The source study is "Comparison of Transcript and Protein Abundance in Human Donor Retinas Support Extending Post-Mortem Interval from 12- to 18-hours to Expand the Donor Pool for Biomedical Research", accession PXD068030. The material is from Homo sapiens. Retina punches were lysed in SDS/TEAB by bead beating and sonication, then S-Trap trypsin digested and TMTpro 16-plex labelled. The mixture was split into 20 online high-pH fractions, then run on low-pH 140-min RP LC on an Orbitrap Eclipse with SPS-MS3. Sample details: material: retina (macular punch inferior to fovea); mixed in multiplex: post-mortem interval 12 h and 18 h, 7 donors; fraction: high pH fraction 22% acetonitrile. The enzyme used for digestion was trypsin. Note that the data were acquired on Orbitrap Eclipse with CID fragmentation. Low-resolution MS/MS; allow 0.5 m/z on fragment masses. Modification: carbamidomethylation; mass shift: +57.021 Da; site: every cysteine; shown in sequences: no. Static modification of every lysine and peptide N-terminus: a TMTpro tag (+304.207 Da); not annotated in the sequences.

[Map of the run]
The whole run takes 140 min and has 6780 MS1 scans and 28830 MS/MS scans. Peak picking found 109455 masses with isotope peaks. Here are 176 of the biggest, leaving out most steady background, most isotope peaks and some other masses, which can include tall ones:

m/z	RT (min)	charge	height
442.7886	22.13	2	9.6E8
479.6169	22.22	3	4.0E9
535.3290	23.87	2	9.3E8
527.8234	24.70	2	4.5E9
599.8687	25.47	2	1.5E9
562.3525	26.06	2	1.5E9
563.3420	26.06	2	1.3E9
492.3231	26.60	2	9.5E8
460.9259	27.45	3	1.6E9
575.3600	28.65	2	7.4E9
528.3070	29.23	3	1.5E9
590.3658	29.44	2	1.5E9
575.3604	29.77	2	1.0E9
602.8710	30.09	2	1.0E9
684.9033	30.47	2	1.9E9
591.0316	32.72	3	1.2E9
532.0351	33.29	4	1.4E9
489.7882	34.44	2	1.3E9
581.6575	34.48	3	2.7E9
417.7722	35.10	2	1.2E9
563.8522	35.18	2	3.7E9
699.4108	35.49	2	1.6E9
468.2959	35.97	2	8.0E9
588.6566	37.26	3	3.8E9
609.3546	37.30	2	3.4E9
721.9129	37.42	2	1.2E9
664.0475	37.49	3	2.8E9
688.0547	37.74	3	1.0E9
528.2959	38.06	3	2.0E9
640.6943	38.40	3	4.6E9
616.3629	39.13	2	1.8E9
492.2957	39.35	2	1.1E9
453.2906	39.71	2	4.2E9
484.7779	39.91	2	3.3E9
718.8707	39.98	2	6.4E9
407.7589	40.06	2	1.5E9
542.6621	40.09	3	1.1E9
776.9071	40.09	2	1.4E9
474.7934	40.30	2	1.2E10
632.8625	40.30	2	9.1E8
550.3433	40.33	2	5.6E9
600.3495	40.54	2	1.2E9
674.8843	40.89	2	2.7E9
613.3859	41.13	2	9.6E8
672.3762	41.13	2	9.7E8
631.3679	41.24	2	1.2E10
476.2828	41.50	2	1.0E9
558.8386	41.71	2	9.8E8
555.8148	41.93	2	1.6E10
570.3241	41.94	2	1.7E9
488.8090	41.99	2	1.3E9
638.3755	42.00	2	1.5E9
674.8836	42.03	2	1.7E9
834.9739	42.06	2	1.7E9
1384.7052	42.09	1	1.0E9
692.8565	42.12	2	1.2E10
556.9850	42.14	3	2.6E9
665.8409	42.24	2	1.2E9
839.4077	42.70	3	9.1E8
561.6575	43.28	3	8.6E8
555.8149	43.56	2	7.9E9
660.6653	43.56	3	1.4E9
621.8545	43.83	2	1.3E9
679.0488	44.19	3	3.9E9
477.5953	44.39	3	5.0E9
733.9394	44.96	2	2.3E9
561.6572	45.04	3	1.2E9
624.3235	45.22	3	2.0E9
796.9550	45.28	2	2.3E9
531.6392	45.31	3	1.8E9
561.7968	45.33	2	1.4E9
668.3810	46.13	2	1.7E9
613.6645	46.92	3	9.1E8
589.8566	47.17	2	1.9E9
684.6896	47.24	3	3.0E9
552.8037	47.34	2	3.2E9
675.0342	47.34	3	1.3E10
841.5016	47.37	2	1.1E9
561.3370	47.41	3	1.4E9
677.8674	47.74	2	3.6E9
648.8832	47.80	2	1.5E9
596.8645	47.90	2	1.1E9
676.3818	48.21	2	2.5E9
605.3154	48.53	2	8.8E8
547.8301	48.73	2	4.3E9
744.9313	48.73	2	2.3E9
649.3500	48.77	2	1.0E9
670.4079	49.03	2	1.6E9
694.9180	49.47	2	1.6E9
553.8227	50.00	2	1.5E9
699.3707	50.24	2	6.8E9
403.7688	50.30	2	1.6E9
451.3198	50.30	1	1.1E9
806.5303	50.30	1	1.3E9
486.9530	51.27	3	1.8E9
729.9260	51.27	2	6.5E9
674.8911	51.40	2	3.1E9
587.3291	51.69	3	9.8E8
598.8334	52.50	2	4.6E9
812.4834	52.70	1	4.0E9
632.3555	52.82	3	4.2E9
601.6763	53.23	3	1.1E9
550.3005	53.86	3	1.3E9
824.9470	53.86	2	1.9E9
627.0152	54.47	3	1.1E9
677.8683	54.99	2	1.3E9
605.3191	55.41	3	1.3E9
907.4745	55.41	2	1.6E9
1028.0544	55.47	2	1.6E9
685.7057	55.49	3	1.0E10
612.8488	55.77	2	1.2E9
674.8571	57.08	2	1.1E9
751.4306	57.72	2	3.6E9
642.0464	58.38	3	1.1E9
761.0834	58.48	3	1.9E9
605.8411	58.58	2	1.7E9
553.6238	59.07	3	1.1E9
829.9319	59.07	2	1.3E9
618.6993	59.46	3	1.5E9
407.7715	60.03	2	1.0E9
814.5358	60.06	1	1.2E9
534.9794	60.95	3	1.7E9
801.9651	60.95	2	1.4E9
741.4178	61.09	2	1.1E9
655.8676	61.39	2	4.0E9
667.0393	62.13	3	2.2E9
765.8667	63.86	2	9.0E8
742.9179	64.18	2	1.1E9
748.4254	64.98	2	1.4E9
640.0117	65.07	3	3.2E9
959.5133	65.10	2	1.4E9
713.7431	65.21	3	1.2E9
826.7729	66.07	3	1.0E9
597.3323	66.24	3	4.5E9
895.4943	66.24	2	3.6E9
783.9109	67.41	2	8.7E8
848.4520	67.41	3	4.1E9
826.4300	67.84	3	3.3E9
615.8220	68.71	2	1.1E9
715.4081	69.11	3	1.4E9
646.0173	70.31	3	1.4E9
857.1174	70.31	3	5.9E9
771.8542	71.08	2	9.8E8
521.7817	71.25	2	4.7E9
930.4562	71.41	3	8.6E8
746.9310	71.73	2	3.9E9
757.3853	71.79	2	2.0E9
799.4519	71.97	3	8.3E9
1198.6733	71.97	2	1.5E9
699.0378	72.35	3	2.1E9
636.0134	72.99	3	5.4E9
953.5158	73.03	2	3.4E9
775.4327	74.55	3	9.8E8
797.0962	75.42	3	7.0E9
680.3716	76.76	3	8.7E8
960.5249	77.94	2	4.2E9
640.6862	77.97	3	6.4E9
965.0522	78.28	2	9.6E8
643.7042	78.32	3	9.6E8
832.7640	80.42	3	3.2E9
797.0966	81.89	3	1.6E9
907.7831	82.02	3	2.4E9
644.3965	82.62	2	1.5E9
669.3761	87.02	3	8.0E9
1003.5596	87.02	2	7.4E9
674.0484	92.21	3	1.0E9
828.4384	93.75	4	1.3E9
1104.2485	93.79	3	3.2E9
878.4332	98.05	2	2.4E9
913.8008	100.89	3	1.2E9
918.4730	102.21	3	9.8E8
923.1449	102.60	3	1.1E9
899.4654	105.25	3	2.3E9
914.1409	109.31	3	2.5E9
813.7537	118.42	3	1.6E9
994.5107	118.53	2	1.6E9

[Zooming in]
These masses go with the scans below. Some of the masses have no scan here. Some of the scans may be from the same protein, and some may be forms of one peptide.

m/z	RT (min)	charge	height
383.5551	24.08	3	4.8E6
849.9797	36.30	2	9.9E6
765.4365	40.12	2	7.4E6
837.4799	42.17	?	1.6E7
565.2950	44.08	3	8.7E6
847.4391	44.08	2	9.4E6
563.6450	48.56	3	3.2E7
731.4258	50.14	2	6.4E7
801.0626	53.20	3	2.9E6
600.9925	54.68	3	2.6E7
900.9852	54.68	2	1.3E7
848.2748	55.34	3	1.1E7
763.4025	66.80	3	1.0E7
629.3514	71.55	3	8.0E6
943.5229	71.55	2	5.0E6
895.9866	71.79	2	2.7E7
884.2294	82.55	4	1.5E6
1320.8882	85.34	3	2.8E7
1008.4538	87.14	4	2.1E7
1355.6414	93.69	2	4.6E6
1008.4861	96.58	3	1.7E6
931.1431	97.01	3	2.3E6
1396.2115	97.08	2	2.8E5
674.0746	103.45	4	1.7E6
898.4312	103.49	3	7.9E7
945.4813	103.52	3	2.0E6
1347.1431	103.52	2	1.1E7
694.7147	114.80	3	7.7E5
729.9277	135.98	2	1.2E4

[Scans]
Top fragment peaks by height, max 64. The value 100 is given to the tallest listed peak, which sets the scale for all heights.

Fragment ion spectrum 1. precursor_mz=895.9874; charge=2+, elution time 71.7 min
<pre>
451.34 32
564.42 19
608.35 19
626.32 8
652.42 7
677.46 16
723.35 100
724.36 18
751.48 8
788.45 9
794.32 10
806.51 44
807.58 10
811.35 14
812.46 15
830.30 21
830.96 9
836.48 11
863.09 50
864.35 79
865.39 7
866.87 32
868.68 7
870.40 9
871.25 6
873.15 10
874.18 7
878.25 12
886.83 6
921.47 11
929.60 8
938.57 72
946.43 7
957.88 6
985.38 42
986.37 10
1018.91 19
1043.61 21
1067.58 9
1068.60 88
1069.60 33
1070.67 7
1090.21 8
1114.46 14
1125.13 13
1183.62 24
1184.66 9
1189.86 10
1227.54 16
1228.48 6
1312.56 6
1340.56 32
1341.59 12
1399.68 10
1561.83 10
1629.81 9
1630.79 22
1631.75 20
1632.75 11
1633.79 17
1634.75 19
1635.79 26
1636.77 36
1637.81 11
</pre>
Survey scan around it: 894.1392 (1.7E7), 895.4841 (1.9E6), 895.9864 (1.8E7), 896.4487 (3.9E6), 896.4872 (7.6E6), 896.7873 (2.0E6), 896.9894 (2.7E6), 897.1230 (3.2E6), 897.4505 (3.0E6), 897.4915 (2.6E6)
Possible peptides:
  SSEN(deam)FDELLK | firm
Peaks accounted for: 451.34 [y1]; 564.42 [y2]; 677.46 [y3]; 806.51 [y4]; 921.47 [y5]; 1068.60 [y6]; 1183.62 [y7]; 1399.68 [y9]; 608.35 [b3]; 723.35 [b4]; 870.40 [b5]; 985.38 [b6]; 1114.46 [b7]; 1227.54 [b8]; 1340.56 [b9]; 788.45 [y4-H2O]; 886.83 [precursor-H2O^2]; 724.36 [b4+i]; 807.58 [y4+i]; 871.25 [b5+i]; 986.37 [b6+i]; 1069.60 [y6+i]; 1184.66 [y7+i]; 1228.48 [b8+i]; 1341.59 [b9+i]

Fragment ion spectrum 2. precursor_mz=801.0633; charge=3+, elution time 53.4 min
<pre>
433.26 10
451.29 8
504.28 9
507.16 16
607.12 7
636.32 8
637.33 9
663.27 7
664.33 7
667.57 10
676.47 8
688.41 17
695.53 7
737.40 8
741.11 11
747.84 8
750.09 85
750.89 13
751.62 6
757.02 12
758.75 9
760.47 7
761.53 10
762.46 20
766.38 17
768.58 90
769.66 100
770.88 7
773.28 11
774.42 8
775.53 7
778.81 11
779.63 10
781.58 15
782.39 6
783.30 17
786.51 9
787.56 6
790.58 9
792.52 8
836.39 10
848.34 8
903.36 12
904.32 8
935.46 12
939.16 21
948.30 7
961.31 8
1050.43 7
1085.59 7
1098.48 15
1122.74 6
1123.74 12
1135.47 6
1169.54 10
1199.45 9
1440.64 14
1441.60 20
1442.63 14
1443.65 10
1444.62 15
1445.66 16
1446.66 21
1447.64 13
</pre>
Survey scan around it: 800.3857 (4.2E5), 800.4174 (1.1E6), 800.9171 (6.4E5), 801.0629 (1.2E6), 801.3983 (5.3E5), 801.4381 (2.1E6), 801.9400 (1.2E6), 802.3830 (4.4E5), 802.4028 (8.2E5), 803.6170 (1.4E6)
Possible peptides:
  ASSSLGQGSGSQFVPTVCN(deam)GR | fair
Peaks accounted for: 507.16 [y4]; 903.36 [y8]; 1050.43 [y9]; 637.33 [b4]; 935.46 [b7]; 676.47 [b12^2]; 750.09 [b13^2]; 1085.59 [b19^2]; 790.58 [b14-H2O^2]; 939.16 [b17-H2O^2]; 904.32 [y8+i]

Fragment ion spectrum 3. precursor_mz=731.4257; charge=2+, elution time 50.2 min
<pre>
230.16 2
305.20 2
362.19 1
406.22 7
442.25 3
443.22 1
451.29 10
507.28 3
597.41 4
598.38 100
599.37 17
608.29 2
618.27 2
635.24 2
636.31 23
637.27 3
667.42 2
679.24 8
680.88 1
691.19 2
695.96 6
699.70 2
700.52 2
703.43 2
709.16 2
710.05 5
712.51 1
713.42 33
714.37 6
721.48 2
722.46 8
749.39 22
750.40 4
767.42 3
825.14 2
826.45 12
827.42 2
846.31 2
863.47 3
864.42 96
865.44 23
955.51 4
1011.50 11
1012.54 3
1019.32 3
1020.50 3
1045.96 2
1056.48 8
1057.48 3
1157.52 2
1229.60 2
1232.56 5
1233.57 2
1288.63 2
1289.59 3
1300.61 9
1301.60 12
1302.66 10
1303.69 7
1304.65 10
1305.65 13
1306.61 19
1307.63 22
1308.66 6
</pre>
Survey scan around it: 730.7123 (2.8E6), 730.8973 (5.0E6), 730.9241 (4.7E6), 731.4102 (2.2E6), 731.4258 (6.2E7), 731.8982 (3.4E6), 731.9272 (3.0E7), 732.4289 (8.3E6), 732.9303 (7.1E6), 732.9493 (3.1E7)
Possible peptides:
  TTEIN(deam)FK | firm
Peaks accounted for: 451.29 [y1]; 598.38 [y2]; 713.42 [y3]; 826.45 [y4]; 955.51 [y5]; 1056.48 [y6]; 406.22 [b1]; 507.28 [b2]; 636.31 [b3]; 749.39 [b4]; 864.42 [b5]; 1011.50 [b6]; 618.27 [b3-H2O]; 608.29 [a3]; 722.46 [precursor-H2O^2]; 599.37 [y2+i]; 637.27 [b3+i]; 714.37 [y3+i]; 750.40 [b4+i]; 827.42 [y4+i]; 865.44 [b5+i]; 1012.54 [b6+i]; 1057.48 [y6+i]

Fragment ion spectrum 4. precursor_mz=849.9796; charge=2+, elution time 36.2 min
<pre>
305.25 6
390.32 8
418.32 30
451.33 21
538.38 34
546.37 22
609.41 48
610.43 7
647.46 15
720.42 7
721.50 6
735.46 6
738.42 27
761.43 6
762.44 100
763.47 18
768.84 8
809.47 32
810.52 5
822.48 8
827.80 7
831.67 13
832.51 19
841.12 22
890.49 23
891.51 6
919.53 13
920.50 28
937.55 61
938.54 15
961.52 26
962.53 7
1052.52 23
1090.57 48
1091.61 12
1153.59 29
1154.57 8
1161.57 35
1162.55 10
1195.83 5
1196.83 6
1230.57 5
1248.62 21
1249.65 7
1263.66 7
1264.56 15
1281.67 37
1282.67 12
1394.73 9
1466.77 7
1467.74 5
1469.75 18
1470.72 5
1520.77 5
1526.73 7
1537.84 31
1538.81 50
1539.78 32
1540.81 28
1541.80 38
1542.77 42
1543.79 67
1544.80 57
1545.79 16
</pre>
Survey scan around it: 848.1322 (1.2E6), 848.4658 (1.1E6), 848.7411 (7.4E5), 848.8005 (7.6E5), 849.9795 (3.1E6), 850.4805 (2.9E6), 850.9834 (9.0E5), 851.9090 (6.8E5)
Possible peptides:
  LQTDQAEASK | firm
Peaks accounted for: 451.33 [y1]; 538.38 [y2]; 609.41 [y3]; 738.42 [y4]; 809.47 [y5]; 937.55 [y6]; 1052.52 [y7]; 1153.59 [y8]; 1281.67 [y9]; 418.32 [b1]; 546.37 [b2]; 647.46 [b3]; 762.44 [b4]; 890.49 [b5]; 961.52 [b6]; 1090.57 [b7]; 1161.57 [b8]; 1248.62 [b9]; 720.42 [y4-H2O]; 919.53 [y6-H2O]; 920.50 [y6-NH3]; 1263.66 [y9-H2O]; 1264.56 [y9-NH3]; 1230.57 [b9-H2O]; 390.32 [a1]; 841.12 [precursor-H2O^2]; 610.43 [y3+i]; 763.47 [b4+i]; 810.52 [y5+i]; 891.51 [b5+i]; 938.54 [y6+i]; 962.53 [b6+i]; 1091.61 [b7+i]; 1154.57 [y8+i]; 1162.55 [b8+i]; 1249.65 [b9+i]; 1282.67 [y9+i]

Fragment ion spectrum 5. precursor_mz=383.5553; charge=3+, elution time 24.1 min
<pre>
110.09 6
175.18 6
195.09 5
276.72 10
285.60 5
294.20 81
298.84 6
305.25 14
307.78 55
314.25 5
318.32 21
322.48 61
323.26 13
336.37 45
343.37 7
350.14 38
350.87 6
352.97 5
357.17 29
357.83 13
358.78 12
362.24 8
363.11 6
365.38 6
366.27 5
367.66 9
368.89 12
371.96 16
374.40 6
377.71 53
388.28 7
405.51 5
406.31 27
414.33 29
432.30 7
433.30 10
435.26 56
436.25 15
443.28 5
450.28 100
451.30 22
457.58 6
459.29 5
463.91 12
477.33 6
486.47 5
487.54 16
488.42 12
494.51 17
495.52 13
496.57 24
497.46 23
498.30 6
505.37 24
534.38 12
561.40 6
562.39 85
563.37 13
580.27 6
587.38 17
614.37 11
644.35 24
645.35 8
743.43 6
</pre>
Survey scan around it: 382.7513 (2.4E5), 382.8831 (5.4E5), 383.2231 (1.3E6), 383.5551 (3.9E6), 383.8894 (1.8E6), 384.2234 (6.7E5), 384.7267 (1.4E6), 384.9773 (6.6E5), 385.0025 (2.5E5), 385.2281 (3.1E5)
Possible peptides:
  TVGHQFR | firm
Peaks accounted for: 175.18 [y1]; 450.28 [y3]; 587.38 [y4]; 294.20 [y4^2]; 644.35 [y5]; 322.48 [y5^2]; 743.43 [y6]; 406.31 [b1]; 505.37 [b2]; 562.39 [b3]; 350.14 [b4^2]; 414.33 [b5^2]; 432.30 [y3-H2O]; 433.30 [y3-NH3]; 477.33 [a2]; 534.38 [a3]; 377.71 [precursor-H2O^3]; 110.09 [imm(H)]; 451.30 [y3+i]; 563.37 [b3+i]; 645.35 [y5+i]

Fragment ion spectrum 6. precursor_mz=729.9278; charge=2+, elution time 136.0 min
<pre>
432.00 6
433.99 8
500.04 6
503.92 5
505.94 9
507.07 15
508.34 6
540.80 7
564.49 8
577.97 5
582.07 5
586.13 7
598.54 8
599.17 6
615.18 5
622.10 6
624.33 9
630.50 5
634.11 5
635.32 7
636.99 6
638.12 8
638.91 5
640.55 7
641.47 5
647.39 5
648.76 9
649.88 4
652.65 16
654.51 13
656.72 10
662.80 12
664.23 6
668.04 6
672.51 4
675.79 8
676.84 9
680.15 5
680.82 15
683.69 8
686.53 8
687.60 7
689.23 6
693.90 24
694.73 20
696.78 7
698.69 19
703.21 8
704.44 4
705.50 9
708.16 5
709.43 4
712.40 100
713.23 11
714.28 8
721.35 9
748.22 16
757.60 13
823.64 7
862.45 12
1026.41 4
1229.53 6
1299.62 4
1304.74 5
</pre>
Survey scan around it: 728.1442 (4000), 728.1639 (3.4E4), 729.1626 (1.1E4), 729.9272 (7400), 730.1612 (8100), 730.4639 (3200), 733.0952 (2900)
Possible peptides: no reliable match

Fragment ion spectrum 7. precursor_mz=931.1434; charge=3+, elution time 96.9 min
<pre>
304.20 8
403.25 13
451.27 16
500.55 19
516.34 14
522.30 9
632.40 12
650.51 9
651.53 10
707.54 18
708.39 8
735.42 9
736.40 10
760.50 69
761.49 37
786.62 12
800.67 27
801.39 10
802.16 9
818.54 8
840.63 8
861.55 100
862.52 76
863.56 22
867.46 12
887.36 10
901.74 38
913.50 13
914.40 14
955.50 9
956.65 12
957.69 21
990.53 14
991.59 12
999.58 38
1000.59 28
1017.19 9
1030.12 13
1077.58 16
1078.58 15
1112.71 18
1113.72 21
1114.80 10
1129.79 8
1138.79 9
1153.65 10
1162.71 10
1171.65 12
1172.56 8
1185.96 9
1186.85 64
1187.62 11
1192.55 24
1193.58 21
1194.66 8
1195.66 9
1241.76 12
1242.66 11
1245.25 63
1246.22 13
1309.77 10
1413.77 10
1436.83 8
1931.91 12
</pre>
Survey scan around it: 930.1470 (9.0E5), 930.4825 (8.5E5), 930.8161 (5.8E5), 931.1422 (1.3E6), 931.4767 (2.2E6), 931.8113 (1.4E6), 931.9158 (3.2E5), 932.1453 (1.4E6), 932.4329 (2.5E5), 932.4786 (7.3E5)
Possible peptides:
  LDVQPAALEDGWDSEPFTLVER | firm
Peaks accounted for: 304.20 [y2]; 403.25 [y3]; 516.34 [y4]; 861.55 [y7]; 990.53 [y8]; 1077.58 [y9]; 1192.55 [y10]; 632.40 [b3]; 760.50 [b4]; 999.58 [b7]; 500.55 [b7^2]; 1112.71 [b8]; 1241.76 [b9]; 1413.77 [b11]; 707.54 [b11^2]; 800.67 [b12^2]; 901.74 [b14^2]; 1138.79 [b18^2]; 1129.79 [b18-H2O^2]; 761.49 [b4+i]; 1000.59 [b7+i]; 1193.58 [y10+i]; 1242.66 [b9+i]

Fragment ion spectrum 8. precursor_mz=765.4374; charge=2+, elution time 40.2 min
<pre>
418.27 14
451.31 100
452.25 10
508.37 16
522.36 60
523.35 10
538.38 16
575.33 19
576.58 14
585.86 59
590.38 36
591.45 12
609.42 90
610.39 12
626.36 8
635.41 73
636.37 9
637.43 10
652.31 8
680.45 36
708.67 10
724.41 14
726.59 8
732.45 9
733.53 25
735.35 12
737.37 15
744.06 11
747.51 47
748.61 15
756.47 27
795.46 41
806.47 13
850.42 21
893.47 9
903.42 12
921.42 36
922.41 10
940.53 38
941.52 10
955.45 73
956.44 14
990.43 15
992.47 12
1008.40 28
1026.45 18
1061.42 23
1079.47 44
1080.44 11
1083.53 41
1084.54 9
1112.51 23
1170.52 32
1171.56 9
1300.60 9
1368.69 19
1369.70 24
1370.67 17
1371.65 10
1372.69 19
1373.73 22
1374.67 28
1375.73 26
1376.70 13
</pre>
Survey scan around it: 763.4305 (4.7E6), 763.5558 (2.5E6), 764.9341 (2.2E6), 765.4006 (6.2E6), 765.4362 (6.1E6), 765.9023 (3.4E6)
Possible peptides:
  LGDSESVSK | firm
Peaks accounted for: 451.31 [y1]; 538.38 [y2]; 637.43 [y3]; 724.41 [y4]; 940.53 [y6]; 1112.51 [y8]; 418.27 [b1]; 590.38 [b3]; 806.47 [b5]; 893.47 [b6]; 992.47 [b7]; 1079.47 [b8]; 756.47 [precursor-H2O^2]; 452.25 [y1+i]; 591.45 [b3+i]; 941.52 [y6+i]; 1080.44 [b8+i]

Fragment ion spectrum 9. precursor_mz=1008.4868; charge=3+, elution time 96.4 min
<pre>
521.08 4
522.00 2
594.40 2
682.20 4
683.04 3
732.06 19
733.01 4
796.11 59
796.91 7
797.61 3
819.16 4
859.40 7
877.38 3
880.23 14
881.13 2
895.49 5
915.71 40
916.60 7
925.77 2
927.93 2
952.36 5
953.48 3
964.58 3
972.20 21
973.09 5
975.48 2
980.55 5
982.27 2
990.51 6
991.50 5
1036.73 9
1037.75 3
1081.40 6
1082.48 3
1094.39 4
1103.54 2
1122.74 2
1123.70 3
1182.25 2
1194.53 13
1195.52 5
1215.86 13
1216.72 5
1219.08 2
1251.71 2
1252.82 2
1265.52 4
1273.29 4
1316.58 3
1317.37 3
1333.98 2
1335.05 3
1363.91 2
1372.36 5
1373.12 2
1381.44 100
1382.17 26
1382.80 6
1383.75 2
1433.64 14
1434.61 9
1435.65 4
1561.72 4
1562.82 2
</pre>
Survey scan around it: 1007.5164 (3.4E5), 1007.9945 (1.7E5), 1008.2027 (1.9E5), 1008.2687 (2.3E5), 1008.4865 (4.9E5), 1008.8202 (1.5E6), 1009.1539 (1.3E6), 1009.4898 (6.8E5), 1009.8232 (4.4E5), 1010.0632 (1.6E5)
Possible peptides:
  TVCIYGHLDVQPAALEDGWDSEPF | firm
Peaks accounted for: 594.40 [y5]; 952.36 [y8]; 1081.40 [y9]; 1194.53 [y10]; 1265.52 [y11]; 1433.64 [y13]; 1561.72 [y14]; 1123.70 [y20^2]; 732.06 [b10^2]; 796.11 [b11^2]; 880.23 [b13^2]; 915.71 [b14^2]; 972.20 [b15^2]; 1036.73 [b16^2]; 1215.86 [b19^2]; 1273.29 [b20^2]; 1381.44 [b22^2]; 980.55 [b6-H2O]; 953.48 [y8+i]; 1082.48 [y9+i]; 1195.52 [y10+i]; 1434.61 [y13+i]; 1562.82 [y14+i]

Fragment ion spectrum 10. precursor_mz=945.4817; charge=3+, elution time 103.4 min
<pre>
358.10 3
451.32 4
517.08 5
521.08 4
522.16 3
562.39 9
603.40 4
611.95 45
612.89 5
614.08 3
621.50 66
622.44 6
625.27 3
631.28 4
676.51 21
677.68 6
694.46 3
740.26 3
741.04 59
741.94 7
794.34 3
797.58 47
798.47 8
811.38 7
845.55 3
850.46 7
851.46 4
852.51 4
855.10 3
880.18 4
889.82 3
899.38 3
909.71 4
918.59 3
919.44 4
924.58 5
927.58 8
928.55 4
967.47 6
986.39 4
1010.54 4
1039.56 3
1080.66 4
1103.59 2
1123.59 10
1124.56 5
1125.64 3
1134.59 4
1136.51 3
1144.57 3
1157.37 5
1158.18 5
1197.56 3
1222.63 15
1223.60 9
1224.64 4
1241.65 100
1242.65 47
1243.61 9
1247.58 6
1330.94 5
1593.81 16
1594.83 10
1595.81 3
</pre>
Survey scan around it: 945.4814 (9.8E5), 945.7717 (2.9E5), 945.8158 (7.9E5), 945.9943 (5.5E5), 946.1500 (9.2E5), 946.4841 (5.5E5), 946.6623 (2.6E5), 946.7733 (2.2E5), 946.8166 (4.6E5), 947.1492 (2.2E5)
Possible peptides:
  WMEVCLVEELPPTTELEEGLR | firm
Peaks accounted for: 603.40 [y5]; 845.55 [y7]; 1144.57 [y10]; 1241.65 [y11]; 621.50 [y11^2]; 850.46 [b4]; 1010.54 [b5]; 1123.59 [b6]; 562.39 [b6^2]; 1222.63 [b7]; 611.95 [b7^2]; 676.51 [b8^2]; 741.04 [b9^2]; 1593.81 [b10]; 797.58 [b10^2]; 851.46 [b4+i]; 1124.56 [b6+i]; 1223.60 [b7+i]; 1242.65 [y11+i]; 1594.83 [b10+i]

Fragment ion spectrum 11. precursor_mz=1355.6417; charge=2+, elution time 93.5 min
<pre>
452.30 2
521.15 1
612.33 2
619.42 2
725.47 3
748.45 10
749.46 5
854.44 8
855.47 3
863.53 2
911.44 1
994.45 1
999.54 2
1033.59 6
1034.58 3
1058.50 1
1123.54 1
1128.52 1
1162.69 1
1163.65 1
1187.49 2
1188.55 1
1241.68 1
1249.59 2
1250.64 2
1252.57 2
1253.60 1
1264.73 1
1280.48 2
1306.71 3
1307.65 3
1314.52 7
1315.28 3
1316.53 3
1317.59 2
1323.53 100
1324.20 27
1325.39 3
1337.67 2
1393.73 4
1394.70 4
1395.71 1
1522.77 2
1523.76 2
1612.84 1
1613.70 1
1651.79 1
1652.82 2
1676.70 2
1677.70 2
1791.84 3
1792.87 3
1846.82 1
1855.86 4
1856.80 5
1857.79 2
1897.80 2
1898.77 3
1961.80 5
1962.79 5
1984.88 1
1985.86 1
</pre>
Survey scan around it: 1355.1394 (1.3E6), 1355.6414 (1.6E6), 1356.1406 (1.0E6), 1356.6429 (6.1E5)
Possible peptides:
  FCLEGM(ox)EESGSEGLDELIFAR via the M+1 peak | firm
Peaks accounted for: 619.42 [y5]; 748.45 [y6]; 863.53 [y7]; 1033.59 [y9]; 1306.71 [y12]; 1393.73 [y13]; 1522.77 [y14]; 1855.86 [y17]; 452.30 [b1]; 612.33 [b2]; 725.47 [b3]; 854.44 [b4]; 911.44 [b5]; 1058.50 [b6]; 1316.53 [b8]; 1676.70 [b12]; 1846.82 [b14]; 1961.80 [b15]; 749.46 [y6+i]; 855.47 [b4+i]; 1034.58 [y9+i]; 1307.65 [y12+i]; 1317.59 [b8+i]; 1394.70 [y13+i]; 1523.76 [y14+i]; 1677.70 [b12+i]; 1962.79 [b15+i]

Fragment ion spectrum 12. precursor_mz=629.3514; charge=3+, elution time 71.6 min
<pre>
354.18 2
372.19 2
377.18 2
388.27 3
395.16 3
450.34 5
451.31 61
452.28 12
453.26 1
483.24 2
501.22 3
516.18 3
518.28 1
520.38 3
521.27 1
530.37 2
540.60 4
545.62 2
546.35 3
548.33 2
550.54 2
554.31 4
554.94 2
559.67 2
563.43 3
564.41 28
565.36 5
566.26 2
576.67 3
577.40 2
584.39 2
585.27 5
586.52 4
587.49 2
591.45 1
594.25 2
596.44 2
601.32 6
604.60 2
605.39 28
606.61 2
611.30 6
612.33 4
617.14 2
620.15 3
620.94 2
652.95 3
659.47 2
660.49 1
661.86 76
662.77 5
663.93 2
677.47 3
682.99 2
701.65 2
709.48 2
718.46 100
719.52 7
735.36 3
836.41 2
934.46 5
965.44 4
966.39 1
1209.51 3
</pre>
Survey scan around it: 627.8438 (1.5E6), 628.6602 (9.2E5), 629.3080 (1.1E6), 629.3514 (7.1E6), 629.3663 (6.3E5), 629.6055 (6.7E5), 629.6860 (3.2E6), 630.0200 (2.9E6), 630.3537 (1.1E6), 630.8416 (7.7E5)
Possible peptides:
  FPDATEDELLK | firm
Peaks accounted for: 451.31 [y1]; 564.41 [y2]; 677.47 [y3]; 735.36 [b4]; 965.44 [b6]; 1209.51 [b8]; 605.39 [b8^2]; 661.86 [b9^2]; 546.35 [y2-H2O]; 659.47 [y3-H2O]; 565.36 [y2+i]; 966.39 [b6+i]

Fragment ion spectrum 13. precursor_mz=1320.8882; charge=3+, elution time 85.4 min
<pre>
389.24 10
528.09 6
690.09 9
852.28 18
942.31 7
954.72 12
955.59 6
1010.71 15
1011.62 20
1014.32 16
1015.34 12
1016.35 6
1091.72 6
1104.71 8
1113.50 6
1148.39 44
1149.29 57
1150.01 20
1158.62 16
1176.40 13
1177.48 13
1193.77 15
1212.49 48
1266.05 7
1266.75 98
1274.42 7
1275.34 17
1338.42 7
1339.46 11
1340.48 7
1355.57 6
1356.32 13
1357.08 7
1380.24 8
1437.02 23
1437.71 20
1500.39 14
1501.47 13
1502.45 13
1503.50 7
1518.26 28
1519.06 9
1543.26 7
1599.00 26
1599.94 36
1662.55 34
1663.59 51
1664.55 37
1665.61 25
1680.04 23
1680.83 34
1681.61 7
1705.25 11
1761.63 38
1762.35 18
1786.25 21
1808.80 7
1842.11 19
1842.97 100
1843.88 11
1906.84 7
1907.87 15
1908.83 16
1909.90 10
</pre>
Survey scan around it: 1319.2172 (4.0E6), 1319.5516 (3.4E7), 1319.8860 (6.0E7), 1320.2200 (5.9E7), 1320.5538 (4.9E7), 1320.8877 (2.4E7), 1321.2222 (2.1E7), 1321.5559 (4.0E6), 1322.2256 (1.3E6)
Possible peptides: unidentified

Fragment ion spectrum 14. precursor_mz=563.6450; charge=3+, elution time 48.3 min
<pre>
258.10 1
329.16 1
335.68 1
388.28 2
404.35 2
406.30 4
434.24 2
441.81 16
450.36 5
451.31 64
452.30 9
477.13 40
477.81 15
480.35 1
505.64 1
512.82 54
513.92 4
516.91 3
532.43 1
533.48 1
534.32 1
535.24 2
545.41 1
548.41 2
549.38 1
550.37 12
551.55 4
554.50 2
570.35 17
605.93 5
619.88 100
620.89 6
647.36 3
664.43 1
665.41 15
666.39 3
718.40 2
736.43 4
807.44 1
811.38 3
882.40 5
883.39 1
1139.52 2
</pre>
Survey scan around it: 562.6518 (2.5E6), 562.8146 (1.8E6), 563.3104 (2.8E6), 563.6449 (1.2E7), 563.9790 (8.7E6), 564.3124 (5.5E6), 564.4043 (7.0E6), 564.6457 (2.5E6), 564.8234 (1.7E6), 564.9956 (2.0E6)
Possible peptides:
  M(ox)MEVAAADVK | fair
  MM(ox)EVAAADVK | speculative
Peaks accounted for (top candidate): 451.31 [y1]; 550.37 [y2]; 665.41 [y3]; 736.43 [y4]; 807.44 [y5]; 404.35 [y5^2]; 811.38 [b4]; 406.30 [b4^2]; 882.40 [b5]; 441.81 [b5^2]; 477.13 [b6^2]; 512.82 [b7^2]; 1139.52 [b8]; 570.35 [b8^2]; 647.36 [y3-H2O]; 551.55 [y2+i]; 666.39 [y3+i]; 883.39 [b5+i]

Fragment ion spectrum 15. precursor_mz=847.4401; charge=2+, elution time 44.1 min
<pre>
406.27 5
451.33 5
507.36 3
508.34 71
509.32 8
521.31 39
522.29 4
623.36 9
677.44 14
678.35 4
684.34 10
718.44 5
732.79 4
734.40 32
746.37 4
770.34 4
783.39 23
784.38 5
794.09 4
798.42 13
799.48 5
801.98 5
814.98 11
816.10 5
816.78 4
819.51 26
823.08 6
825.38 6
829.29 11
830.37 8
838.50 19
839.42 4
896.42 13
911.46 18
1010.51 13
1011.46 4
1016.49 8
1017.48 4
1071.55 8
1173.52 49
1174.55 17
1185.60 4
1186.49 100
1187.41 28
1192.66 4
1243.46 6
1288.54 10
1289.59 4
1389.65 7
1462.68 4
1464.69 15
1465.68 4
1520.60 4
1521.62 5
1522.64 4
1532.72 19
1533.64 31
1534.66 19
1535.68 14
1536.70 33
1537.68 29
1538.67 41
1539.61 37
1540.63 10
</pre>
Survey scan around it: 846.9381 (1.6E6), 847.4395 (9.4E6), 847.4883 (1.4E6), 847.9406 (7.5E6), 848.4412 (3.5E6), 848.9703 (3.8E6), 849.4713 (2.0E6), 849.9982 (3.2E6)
Possible peptides:
  TDYNLCN(deam)GK | firm
Peaks accounted for: 451.33 [y1]; 508.34 [y2]; 623.36 [y3]; 783.39 [y4]; 896.42 [y5]; 1010.51 [y6]; 1173.52 [y7]; 1288.54 [y8]; 406.27 [b1]; 521.31 [b2]; 684.34 [b3]; 798.42 [b4]; 911.46 [b5]; 1071.55 [b6]; 1186.49 [b7]; 1243.46 [b8]; 770.34 [a4]; 838.50 [precursor-H2O^2]; 509.32 [y2+i]; 522.29 [b2+i]; 784.38 [y4+i]; 799.48 [b4+i]; 1011.46 [y6+i]; 1174.55 [y7+i]; 1187.41 [b7+i]; 1289.59 [y8+i]

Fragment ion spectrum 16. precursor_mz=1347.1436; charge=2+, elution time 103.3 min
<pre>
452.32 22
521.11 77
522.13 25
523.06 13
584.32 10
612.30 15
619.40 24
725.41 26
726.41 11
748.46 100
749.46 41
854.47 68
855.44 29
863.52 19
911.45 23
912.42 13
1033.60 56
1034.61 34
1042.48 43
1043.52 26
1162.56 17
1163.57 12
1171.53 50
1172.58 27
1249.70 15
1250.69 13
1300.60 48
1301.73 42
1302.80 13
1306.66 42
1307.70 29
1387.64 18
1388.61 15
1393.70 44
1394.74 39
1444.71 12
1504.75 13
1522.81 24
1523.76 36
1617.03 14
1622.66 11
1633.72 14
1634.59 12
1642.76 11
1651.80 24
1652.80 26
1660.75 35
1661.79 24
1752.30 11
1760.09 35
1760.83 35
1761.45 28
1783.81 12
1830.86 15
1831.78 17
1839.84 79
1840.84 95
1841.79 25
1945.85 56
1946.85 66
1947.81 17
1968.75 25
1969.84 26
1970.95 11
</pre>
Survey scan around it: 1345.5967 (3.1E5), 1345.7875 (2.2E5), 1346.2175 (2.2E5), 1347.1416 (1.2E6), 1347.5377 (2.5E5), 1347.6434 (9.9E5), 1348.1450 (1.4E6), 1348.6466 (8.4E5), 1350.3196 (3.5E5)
Possible peptides:
  FCLEGMEESGSEGLDELIFAR | firm
Peaks accounted for: 619.40 [y5]; 748.46 [y6]; 863.52 [y7]; 1033.60 [y9]; 1162.56 [y10]; 1249.70 [y11]; 1306.66 [y12]; 1393.70 [y13]; 1522.81 [y14]; 1651.80 [y15]; 1839.84 [y17]; 1968.75 [y18]; 452.32 [b1]; 612.30 [b2]; 725.41 [b3]; 854.47 [b4]; 911.45 [b5]; 1042.48 [b6]; 1171.53 [b7]; 1300.60 [b8]; 1387.64 [b9]; 1444.71 [b10]; 1660.75 [b12]; 1830.86 [b14]; 1945.85 [b15]; 1504.75 [y14-H2O]; 1633.72 [y15-H2O]; 1642.76 [b12-H2O]; 584.32 [a2]; 726.41 [b3+i]; 749.46 [y6+i]; 855.44 [b4+i]; 912.42 [b5+i]; 1034.61 [y9+i]; 1043.52 [b6+i]; 1163.57 [y10+i]; 1172.58 [b7+i]; 1250.69 [y11+i]; 1301.73 [b8+i]; 1307.70 [y12+i]; 1388.61 [b9+i]; 1394.74 [y13+i]; 1634.59 [y15-H2O+i]; 1652.80 [y15+i]; 1661.79 [b12+i]; 1831.78 [b14+i]; 1840.84 [y17+i]; 1946.85 [b15+i]; 1969.84 [y18+i]

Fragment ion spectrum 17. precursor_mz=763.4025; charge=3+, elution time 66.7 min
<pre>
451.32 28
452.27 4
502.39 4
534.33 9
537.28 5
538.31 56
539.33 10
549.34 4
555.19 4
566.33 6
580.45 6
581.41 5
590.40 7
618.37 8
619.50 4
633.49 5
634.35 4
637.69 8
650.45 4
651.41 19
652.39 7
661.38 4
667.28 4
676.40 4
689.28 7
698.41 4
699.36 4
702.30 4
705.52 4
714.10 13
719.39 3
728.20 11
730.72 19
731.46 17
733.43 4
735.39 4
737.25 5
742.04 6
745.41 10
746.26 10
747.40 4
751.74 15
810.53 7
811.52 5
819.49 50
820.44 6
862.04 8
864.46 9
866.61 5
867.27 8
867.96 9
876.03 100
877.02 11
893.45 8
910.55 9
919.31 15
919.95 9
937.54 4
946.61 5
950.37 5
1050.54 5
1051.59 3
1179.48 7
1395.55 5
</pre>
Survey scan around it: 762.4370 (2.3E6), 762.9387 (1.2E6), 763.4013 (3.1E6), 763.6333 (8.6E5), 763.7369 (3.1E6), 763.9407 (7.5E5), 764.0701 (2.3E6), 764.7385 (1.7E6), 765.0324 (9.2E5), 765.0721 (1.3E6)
Possible peptides:
  SIIDMGEESENQLSK | firm
Peaks accounted for: 451.32 [y1]; 538.31 [y2]; 651.41 [y3]; 555.19 [y7^2]; 618.37 [b3]; 733.43 [b4]; 864.46 [b5]; 1050.54 [b7]; 1179.48 [b8]; 1395.55 [b10]; 698.41 [b10^2]; 819.49 [b12^2]; 876.03 [b13^2]; 919.31 [b14^2]; 633.49 [y3-H2O]; 689.28 [b10-H2O^2]; 910.55 [b14-H2O^2]; 893.45 [y5 or a6]; 452.27 [y1+i]; 539.33 [y2+i]; 652.39 [y3+i]; 1051.59 [b7+i]

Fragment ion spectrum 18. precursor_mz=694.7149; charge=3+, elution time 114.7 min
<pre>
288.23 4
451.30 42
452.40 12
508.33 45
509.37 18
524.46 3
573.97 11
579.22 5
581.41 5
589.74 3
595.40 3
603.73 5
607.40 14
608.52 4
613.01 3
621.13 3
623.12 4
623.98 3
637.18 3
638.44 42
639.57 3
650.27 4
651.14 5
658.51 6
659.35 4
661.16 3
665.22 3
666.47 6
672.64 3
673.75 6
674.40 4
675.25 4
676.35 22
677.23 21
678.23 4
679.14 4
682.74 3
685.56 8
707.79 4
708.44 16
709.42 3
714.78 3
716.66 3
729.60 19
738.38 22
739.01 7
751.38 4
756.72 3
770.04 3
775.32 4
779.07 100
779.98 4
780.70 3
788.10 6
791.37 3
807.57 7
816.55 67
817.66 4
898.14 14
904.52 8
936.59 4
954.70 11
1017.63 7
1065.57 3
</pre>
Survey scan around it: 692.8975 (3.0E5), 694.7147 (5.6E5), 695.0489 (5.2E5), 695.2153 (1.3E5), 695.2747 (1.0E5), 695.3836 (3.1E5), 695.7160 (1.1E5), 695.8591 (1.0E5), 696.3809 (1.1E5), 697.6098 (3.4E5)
Possible peptides:
  EIEDIIEEVTVGYIR | firm
Peaks accounted for: 288.23 [y2]; 451.30 [y3]; 508.33 [y4]; 607.40 [y5]; 708.44 [y6]; 936.59 [y8]; 1065.57 [y9]; 676.35 [b3]; 791.37 [b4]; 904.52 [b5]; 1017.63 [b6]; 573.97 [b7^2]; 638.44 [b8^2]; 738.38 [b10^2]; 816.55 [b12^2]; 898.14 [b13^2]; 954.70 [b14^2]; 729.60 [b10-H2O^2]; 779.07 [b11-H2O^2]; 452.40 [y3+i]; 509.37 [y4+i]; 608.52 [y5+i]; 709.42 [y6+i]

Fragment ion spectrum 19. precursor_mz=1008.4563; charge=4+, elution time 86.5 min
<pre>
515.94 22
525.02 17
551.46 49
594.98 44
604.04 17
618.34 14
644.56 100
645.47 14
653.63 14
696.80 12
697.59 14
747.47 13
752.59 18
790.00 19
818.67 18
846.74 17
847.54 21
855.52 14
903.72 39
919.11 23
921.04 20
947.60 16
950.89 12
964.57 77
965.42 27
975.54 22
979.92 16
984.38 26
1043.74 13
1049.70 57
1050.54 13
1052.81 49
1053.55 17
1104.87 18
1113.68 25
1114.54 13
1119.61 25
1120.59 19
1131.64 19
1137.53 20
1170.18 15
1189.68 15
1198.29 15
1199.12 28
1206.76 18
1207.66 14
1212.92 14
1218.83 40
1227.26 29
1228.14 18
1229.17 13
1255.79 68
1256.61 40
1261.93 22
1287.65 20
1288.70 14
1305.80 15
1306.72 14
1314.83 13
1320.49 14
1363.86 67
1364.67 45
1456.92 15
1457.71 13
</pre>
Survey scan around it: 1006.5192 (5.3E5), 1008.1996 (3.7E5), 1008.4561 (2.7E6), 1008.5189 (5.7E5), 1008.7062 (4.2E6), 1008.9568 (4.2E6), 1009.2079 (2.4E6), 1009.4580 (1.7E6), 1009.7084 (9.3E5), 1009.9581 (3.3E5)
Possible peptides:
  LTVEEATASVSEGGGLQGISMKDS(ph)DEEDEEDD | fair
  LTVEEATASVSEGGGLQGIS(ph)MKDSDEEDEEDD | speculative
Peaks accounted for (top candidate): 855.52 [y11^2]; 921.04 [y12^2]; 964.57 [y13^2]; 1049.70 [y15^2]; 1113.68 [y16^2]; 1170.18 [y17^2]; 1227.26 [y19^2]; 1255.79 [y20^2]; 1320.49 [y21^2]; 1363.86 [y22^2]; 1456.92 [y24^2]; 618.34 [b3]; 747.47 [b4]; 947.60 [b6]; 1119.61 [b8]; 1305.80 [b10]; 903.72 [b16^2]; 1052.81 [b19^2]; 1314.83 [y22-H3PO4^2]; 1287.65 [b10-H2O]; 1043.74 [b19-H2O^2]; 1206.76 [b9 or y20-H3PO4^2]; 984.38 [precursor-H3PO4^4]; 1120.59 [b8+i]; 1288.70 [b10-H2O+i]; 1306.72 [b10+i]

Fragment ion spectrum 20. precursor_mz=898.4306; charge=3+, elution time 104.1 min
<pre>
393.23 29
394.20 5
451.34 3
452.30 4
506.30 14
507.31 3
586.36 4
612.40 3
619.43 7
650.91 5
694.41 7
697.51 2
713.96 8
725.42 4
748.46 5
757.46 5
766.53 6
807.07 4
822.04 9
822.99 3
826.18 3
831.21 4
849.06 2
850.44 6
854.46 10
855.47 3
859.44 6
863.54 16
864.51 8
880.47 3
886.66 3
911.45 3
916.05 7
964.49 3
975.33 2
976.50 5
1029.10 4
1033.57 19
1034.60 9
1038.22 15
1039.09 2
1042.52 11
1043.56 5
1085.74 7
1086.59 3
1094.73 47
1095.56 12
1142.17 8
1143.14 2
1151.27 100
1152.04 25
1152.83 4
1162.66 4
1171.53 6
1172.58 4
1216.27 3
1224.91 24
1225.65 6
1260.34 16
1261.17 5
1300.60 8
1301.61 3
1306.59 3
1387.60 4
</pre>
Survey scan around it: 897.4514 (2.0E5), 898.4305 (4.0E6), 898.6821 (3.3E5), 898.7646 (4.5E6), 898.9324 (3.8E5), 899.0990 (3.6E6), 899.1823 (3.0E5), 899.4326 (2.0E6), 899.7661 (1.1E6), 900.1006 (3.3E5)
The same neutral mass as scan 16, in a different charge state. Recurring here: that scan's b8, b9, y5, y6, y7, y9, y10 and y12.
Possible peptides:
  FCLEGMEESGSEGLDELIFAR | firm
Peaks accounted for: 393.23 [y3]; 506.30 [y4]; 619.43 [y5]; 748.46 [y6]; 863.54 [y7]; 1033.57 [y9]; 1162.66 [y10]; 1306.59 [y12]; 452.30 [b1]; 612.40 [b2]; 725.42 [b3]; 854.46 [b4]; 911.45 [b5]; 1042.52 [b6]; 1171.53 [b7]; 1300.60 [b8]; 1387.60 [b9]; 766.53 [b11^2]; 859.44 [b13^2]; 916.05 [b14^2]; 1038.22 [b16^2]; 1094.73 [b17^2]; 1151.27 [b18^2]; 1224.91 [b19^2]; 1260.34 [b20^2]; 822.04 [b12-H2O^2]; 394.20 [y3+i]; 507.31 [y4+i]; 855.47 [b4+i]; 864.51 [y7+i]; 1034.60 [y9+i]; 1043.56 [b6+i]; 1172.58 [b7+i]; 1301.61 [b8+i]

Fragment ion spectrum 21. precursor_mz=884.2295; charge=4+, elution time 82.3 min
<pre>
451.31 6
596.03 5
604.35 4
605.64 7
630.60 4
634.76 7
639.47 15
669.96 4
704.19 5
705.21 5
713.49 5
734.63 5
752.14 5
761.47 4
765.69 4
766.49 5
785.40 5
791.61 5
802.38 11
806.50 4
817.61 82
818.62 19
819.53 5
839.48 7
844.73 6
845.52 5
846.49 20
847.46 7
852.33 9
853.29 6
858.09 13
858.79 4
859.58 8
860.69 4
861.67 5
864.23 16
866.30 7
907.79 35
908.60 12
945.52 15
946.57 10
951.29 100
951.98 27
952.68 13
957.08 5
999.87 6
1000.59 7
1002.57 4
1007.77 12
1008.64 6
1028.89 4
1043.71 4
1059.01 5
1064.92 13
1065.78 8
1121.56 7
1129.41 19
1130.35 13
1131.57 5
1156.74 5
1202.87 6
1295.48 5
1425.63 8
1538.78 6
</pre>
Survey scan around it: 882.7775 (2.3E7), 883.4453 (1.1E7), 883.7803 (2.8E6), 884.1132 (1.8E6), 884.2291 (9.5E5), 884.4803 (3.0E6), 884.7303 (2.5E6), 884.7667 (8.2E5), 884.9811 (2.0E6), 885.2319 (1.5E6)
Possible peptides:
  IGELEVGQM(ox)ENISPGQIIDEPIRPVNIPR | good
Peaks accounted for: 766.49 [y13^2]; 907.79 [y16^2]; 951.29 [y17^2]; 1007.77 [y18^2]; 1064.92 [y19^2]; 1129.41 [y20^2]; 1202.87 [y21^2]; 802.38 [y21^3]; 864.23 [y23^3]; 604.35 [b3]; 846.49 [b5]; 945.52 [b6]; 1002.57 [b7]; 639.47 [b9^2]; 817.61 [b12^2]; 1043.71 [y9-H2O]; 858.09 [y23-H2O^3 or y23-NH3^3]; 847.46 [b5+i]

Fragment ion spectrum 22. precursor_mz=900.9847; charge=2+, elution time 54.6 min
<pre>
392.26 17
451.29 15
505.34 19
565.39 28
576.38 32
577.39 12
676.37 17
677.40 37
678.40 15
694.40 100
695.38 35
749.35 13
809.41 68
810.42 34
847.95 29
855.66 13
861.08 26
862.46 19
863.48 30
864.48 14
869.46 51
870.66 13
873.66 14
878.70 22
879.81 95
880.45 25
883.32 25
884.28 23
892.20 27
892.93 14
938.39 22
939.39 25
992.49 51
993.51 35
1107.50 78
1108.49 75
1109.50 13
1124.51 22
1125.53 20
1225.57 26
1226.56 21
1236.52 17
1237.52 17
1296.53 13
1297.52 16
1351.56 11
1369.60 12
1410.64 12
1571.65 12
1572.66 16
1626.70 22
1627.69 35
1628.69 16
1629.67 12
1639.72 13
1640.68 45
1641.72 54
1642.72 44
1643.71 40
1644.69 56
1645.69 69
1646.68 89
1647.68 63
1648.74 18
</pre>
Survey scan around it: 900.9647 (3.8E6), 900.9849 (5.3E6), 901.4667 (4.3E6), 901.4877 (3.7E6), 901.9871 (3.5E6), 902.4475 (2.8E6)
Possible peptides:
  SLATWEN(deam)ENK | firm
Peaks accounted for: 451.29 [y1]; 565.39 [y2]; 694.40 [y3]; 809.41 [y4]; 938.39 [y5]; 1124.51 [y6]; 1225.57 [y7]; 1296.53 [y8]; 392.26 [b1]; 505.34 [b2]; 576.38 [b3]; 677.40 [b4]; 863.48 [b5]; 992.49 [b6]; 1107.50 [b7]; 1236.52 [b8]; 676.37 [y3-H2O]; 892.20 [precursor-H2O^2]; 577.39 [b3+i]; 678.40 [b4+i]; 695.38 [y3+i]; 810.42 [y4+i]; 864.48 [b5+i]; 993.51 [b6+i]; 1226.56 [y7+i]

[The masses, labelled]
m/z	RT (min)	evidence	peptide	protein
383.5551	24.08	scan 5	TVGHQFR	MYO5A (or a close relative)
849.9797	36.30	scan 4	LQTDQAEASK	CADPS
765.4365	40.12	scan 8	LGDSESVSK	IQGAP2
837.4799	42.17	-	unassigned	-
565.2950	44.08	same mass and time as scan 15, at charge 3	TDYNLCN(deam)GK	CADPS
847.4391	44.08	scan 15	TDYNLCN(deam)GK	CADPS
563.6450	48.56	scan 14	M(ox)MEVAAADVK (site uncertain)	CNDP2
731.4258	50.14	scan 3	TTEIN(deam)FK	CRABP1 (or a close relative)
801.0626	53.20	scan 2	ASSSLGQGSGSQFVPTVCN(deam)GR (uncertain)	GRM2, if the peptide is right
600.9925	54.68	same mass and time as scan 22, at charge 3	SLATWEN(deam)ENK	CRABP1
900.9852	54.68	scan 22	SLATWEN(deam)ENK	CRABP1
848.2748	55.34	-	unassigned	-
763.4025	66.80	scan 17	SIIDMGEESENQLSK	CADPS
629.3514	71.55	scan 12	FPDATEDELLK	IQGAP2
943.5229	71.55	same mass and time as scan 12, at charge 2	FPDATEDELLK	IQGAP2
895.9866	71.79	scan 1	SSEN(deam)FDELLK	CRABP1
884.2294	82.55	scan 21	IGELEVGQM(ox)ENISPGQIIDEPIRPVNIPR	MYO5A
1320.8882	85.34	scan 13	unassigned	-
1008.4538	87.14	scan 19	LTVEEATASVSEGGGLQGISMKDS(ph)DEEDEEDD (site uncertain)	CADPS
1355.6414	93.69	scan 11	FCLEGM(ox)EESGSEGLDELIFAR via the M+1 peak	CNDP2
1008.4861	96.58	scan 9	TVCIYGHLDVQPAALEDGWDSEPF	CNDP2
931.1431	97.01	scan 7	LDVQPAALEDGWDSEPFTLVER	CNDP2
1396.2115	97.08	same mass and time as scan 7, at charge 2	LDVQPAALEDGWDSEPFTLVER	CNDP2
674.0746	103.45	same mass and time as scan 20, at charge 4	FCLEGMEESGSEGLDELIFAR	CNDP2
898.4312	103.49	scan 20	FCLEGMEESGSEGLDELIFAR	CNDP2
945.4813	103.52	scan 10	WMEVCLVEELPPTTELEEGLR	IQGAP2
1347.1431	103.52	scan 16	FCLEGMEESGSEGLDELIFAR	CNDP2
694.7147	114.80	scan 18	EIEDIIEEVTVGYIR	IQGAP2
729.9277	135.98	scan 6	unassigned	-

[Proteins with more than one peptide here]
- Scans 1, 3 and 22: 3 peptides of Cellular retinoic acid-binding protein 1 (CRABP1, P29762). These scans cover residues 12-21, 61-67 and 84-93 of its 137 residues. 1 of the peptides could also come from a close relative.
- Scans 4, 15, 17 and 19: 4 peptides of Calcium-dependent secretion activator 1 (CADPS, Q9ULU8). These scans cover residues 377-391, 431-440, 960-968 and 1322-1353 of its 1353 residues.
- Scans 5 and 21: 2 peptides of Unconventional myosin-Va (MYO5A, Q9Y4I1). These scans cover residues 634-640 and 1440-1468 of its 1855 residues. 1 of the peptides could also come from a close relative.
- Scans 7, 9, 11, 14, 16 and 20: 4 peptides of Cytosolic non-specific dipeptidase (CNDP2, Q96KP4). These scans cover residues 44-53, 93-121 and 160-180 of its 475 residues.
- Scans 8, 10, 12 and 18: 4 peptides of Ras GTPase-activating-like protein IQGAP2 (IQGAP2, Q13576). These scans cover residues 50-70, 506-514, 639-653 and 1088-1098 of its 1575 residues.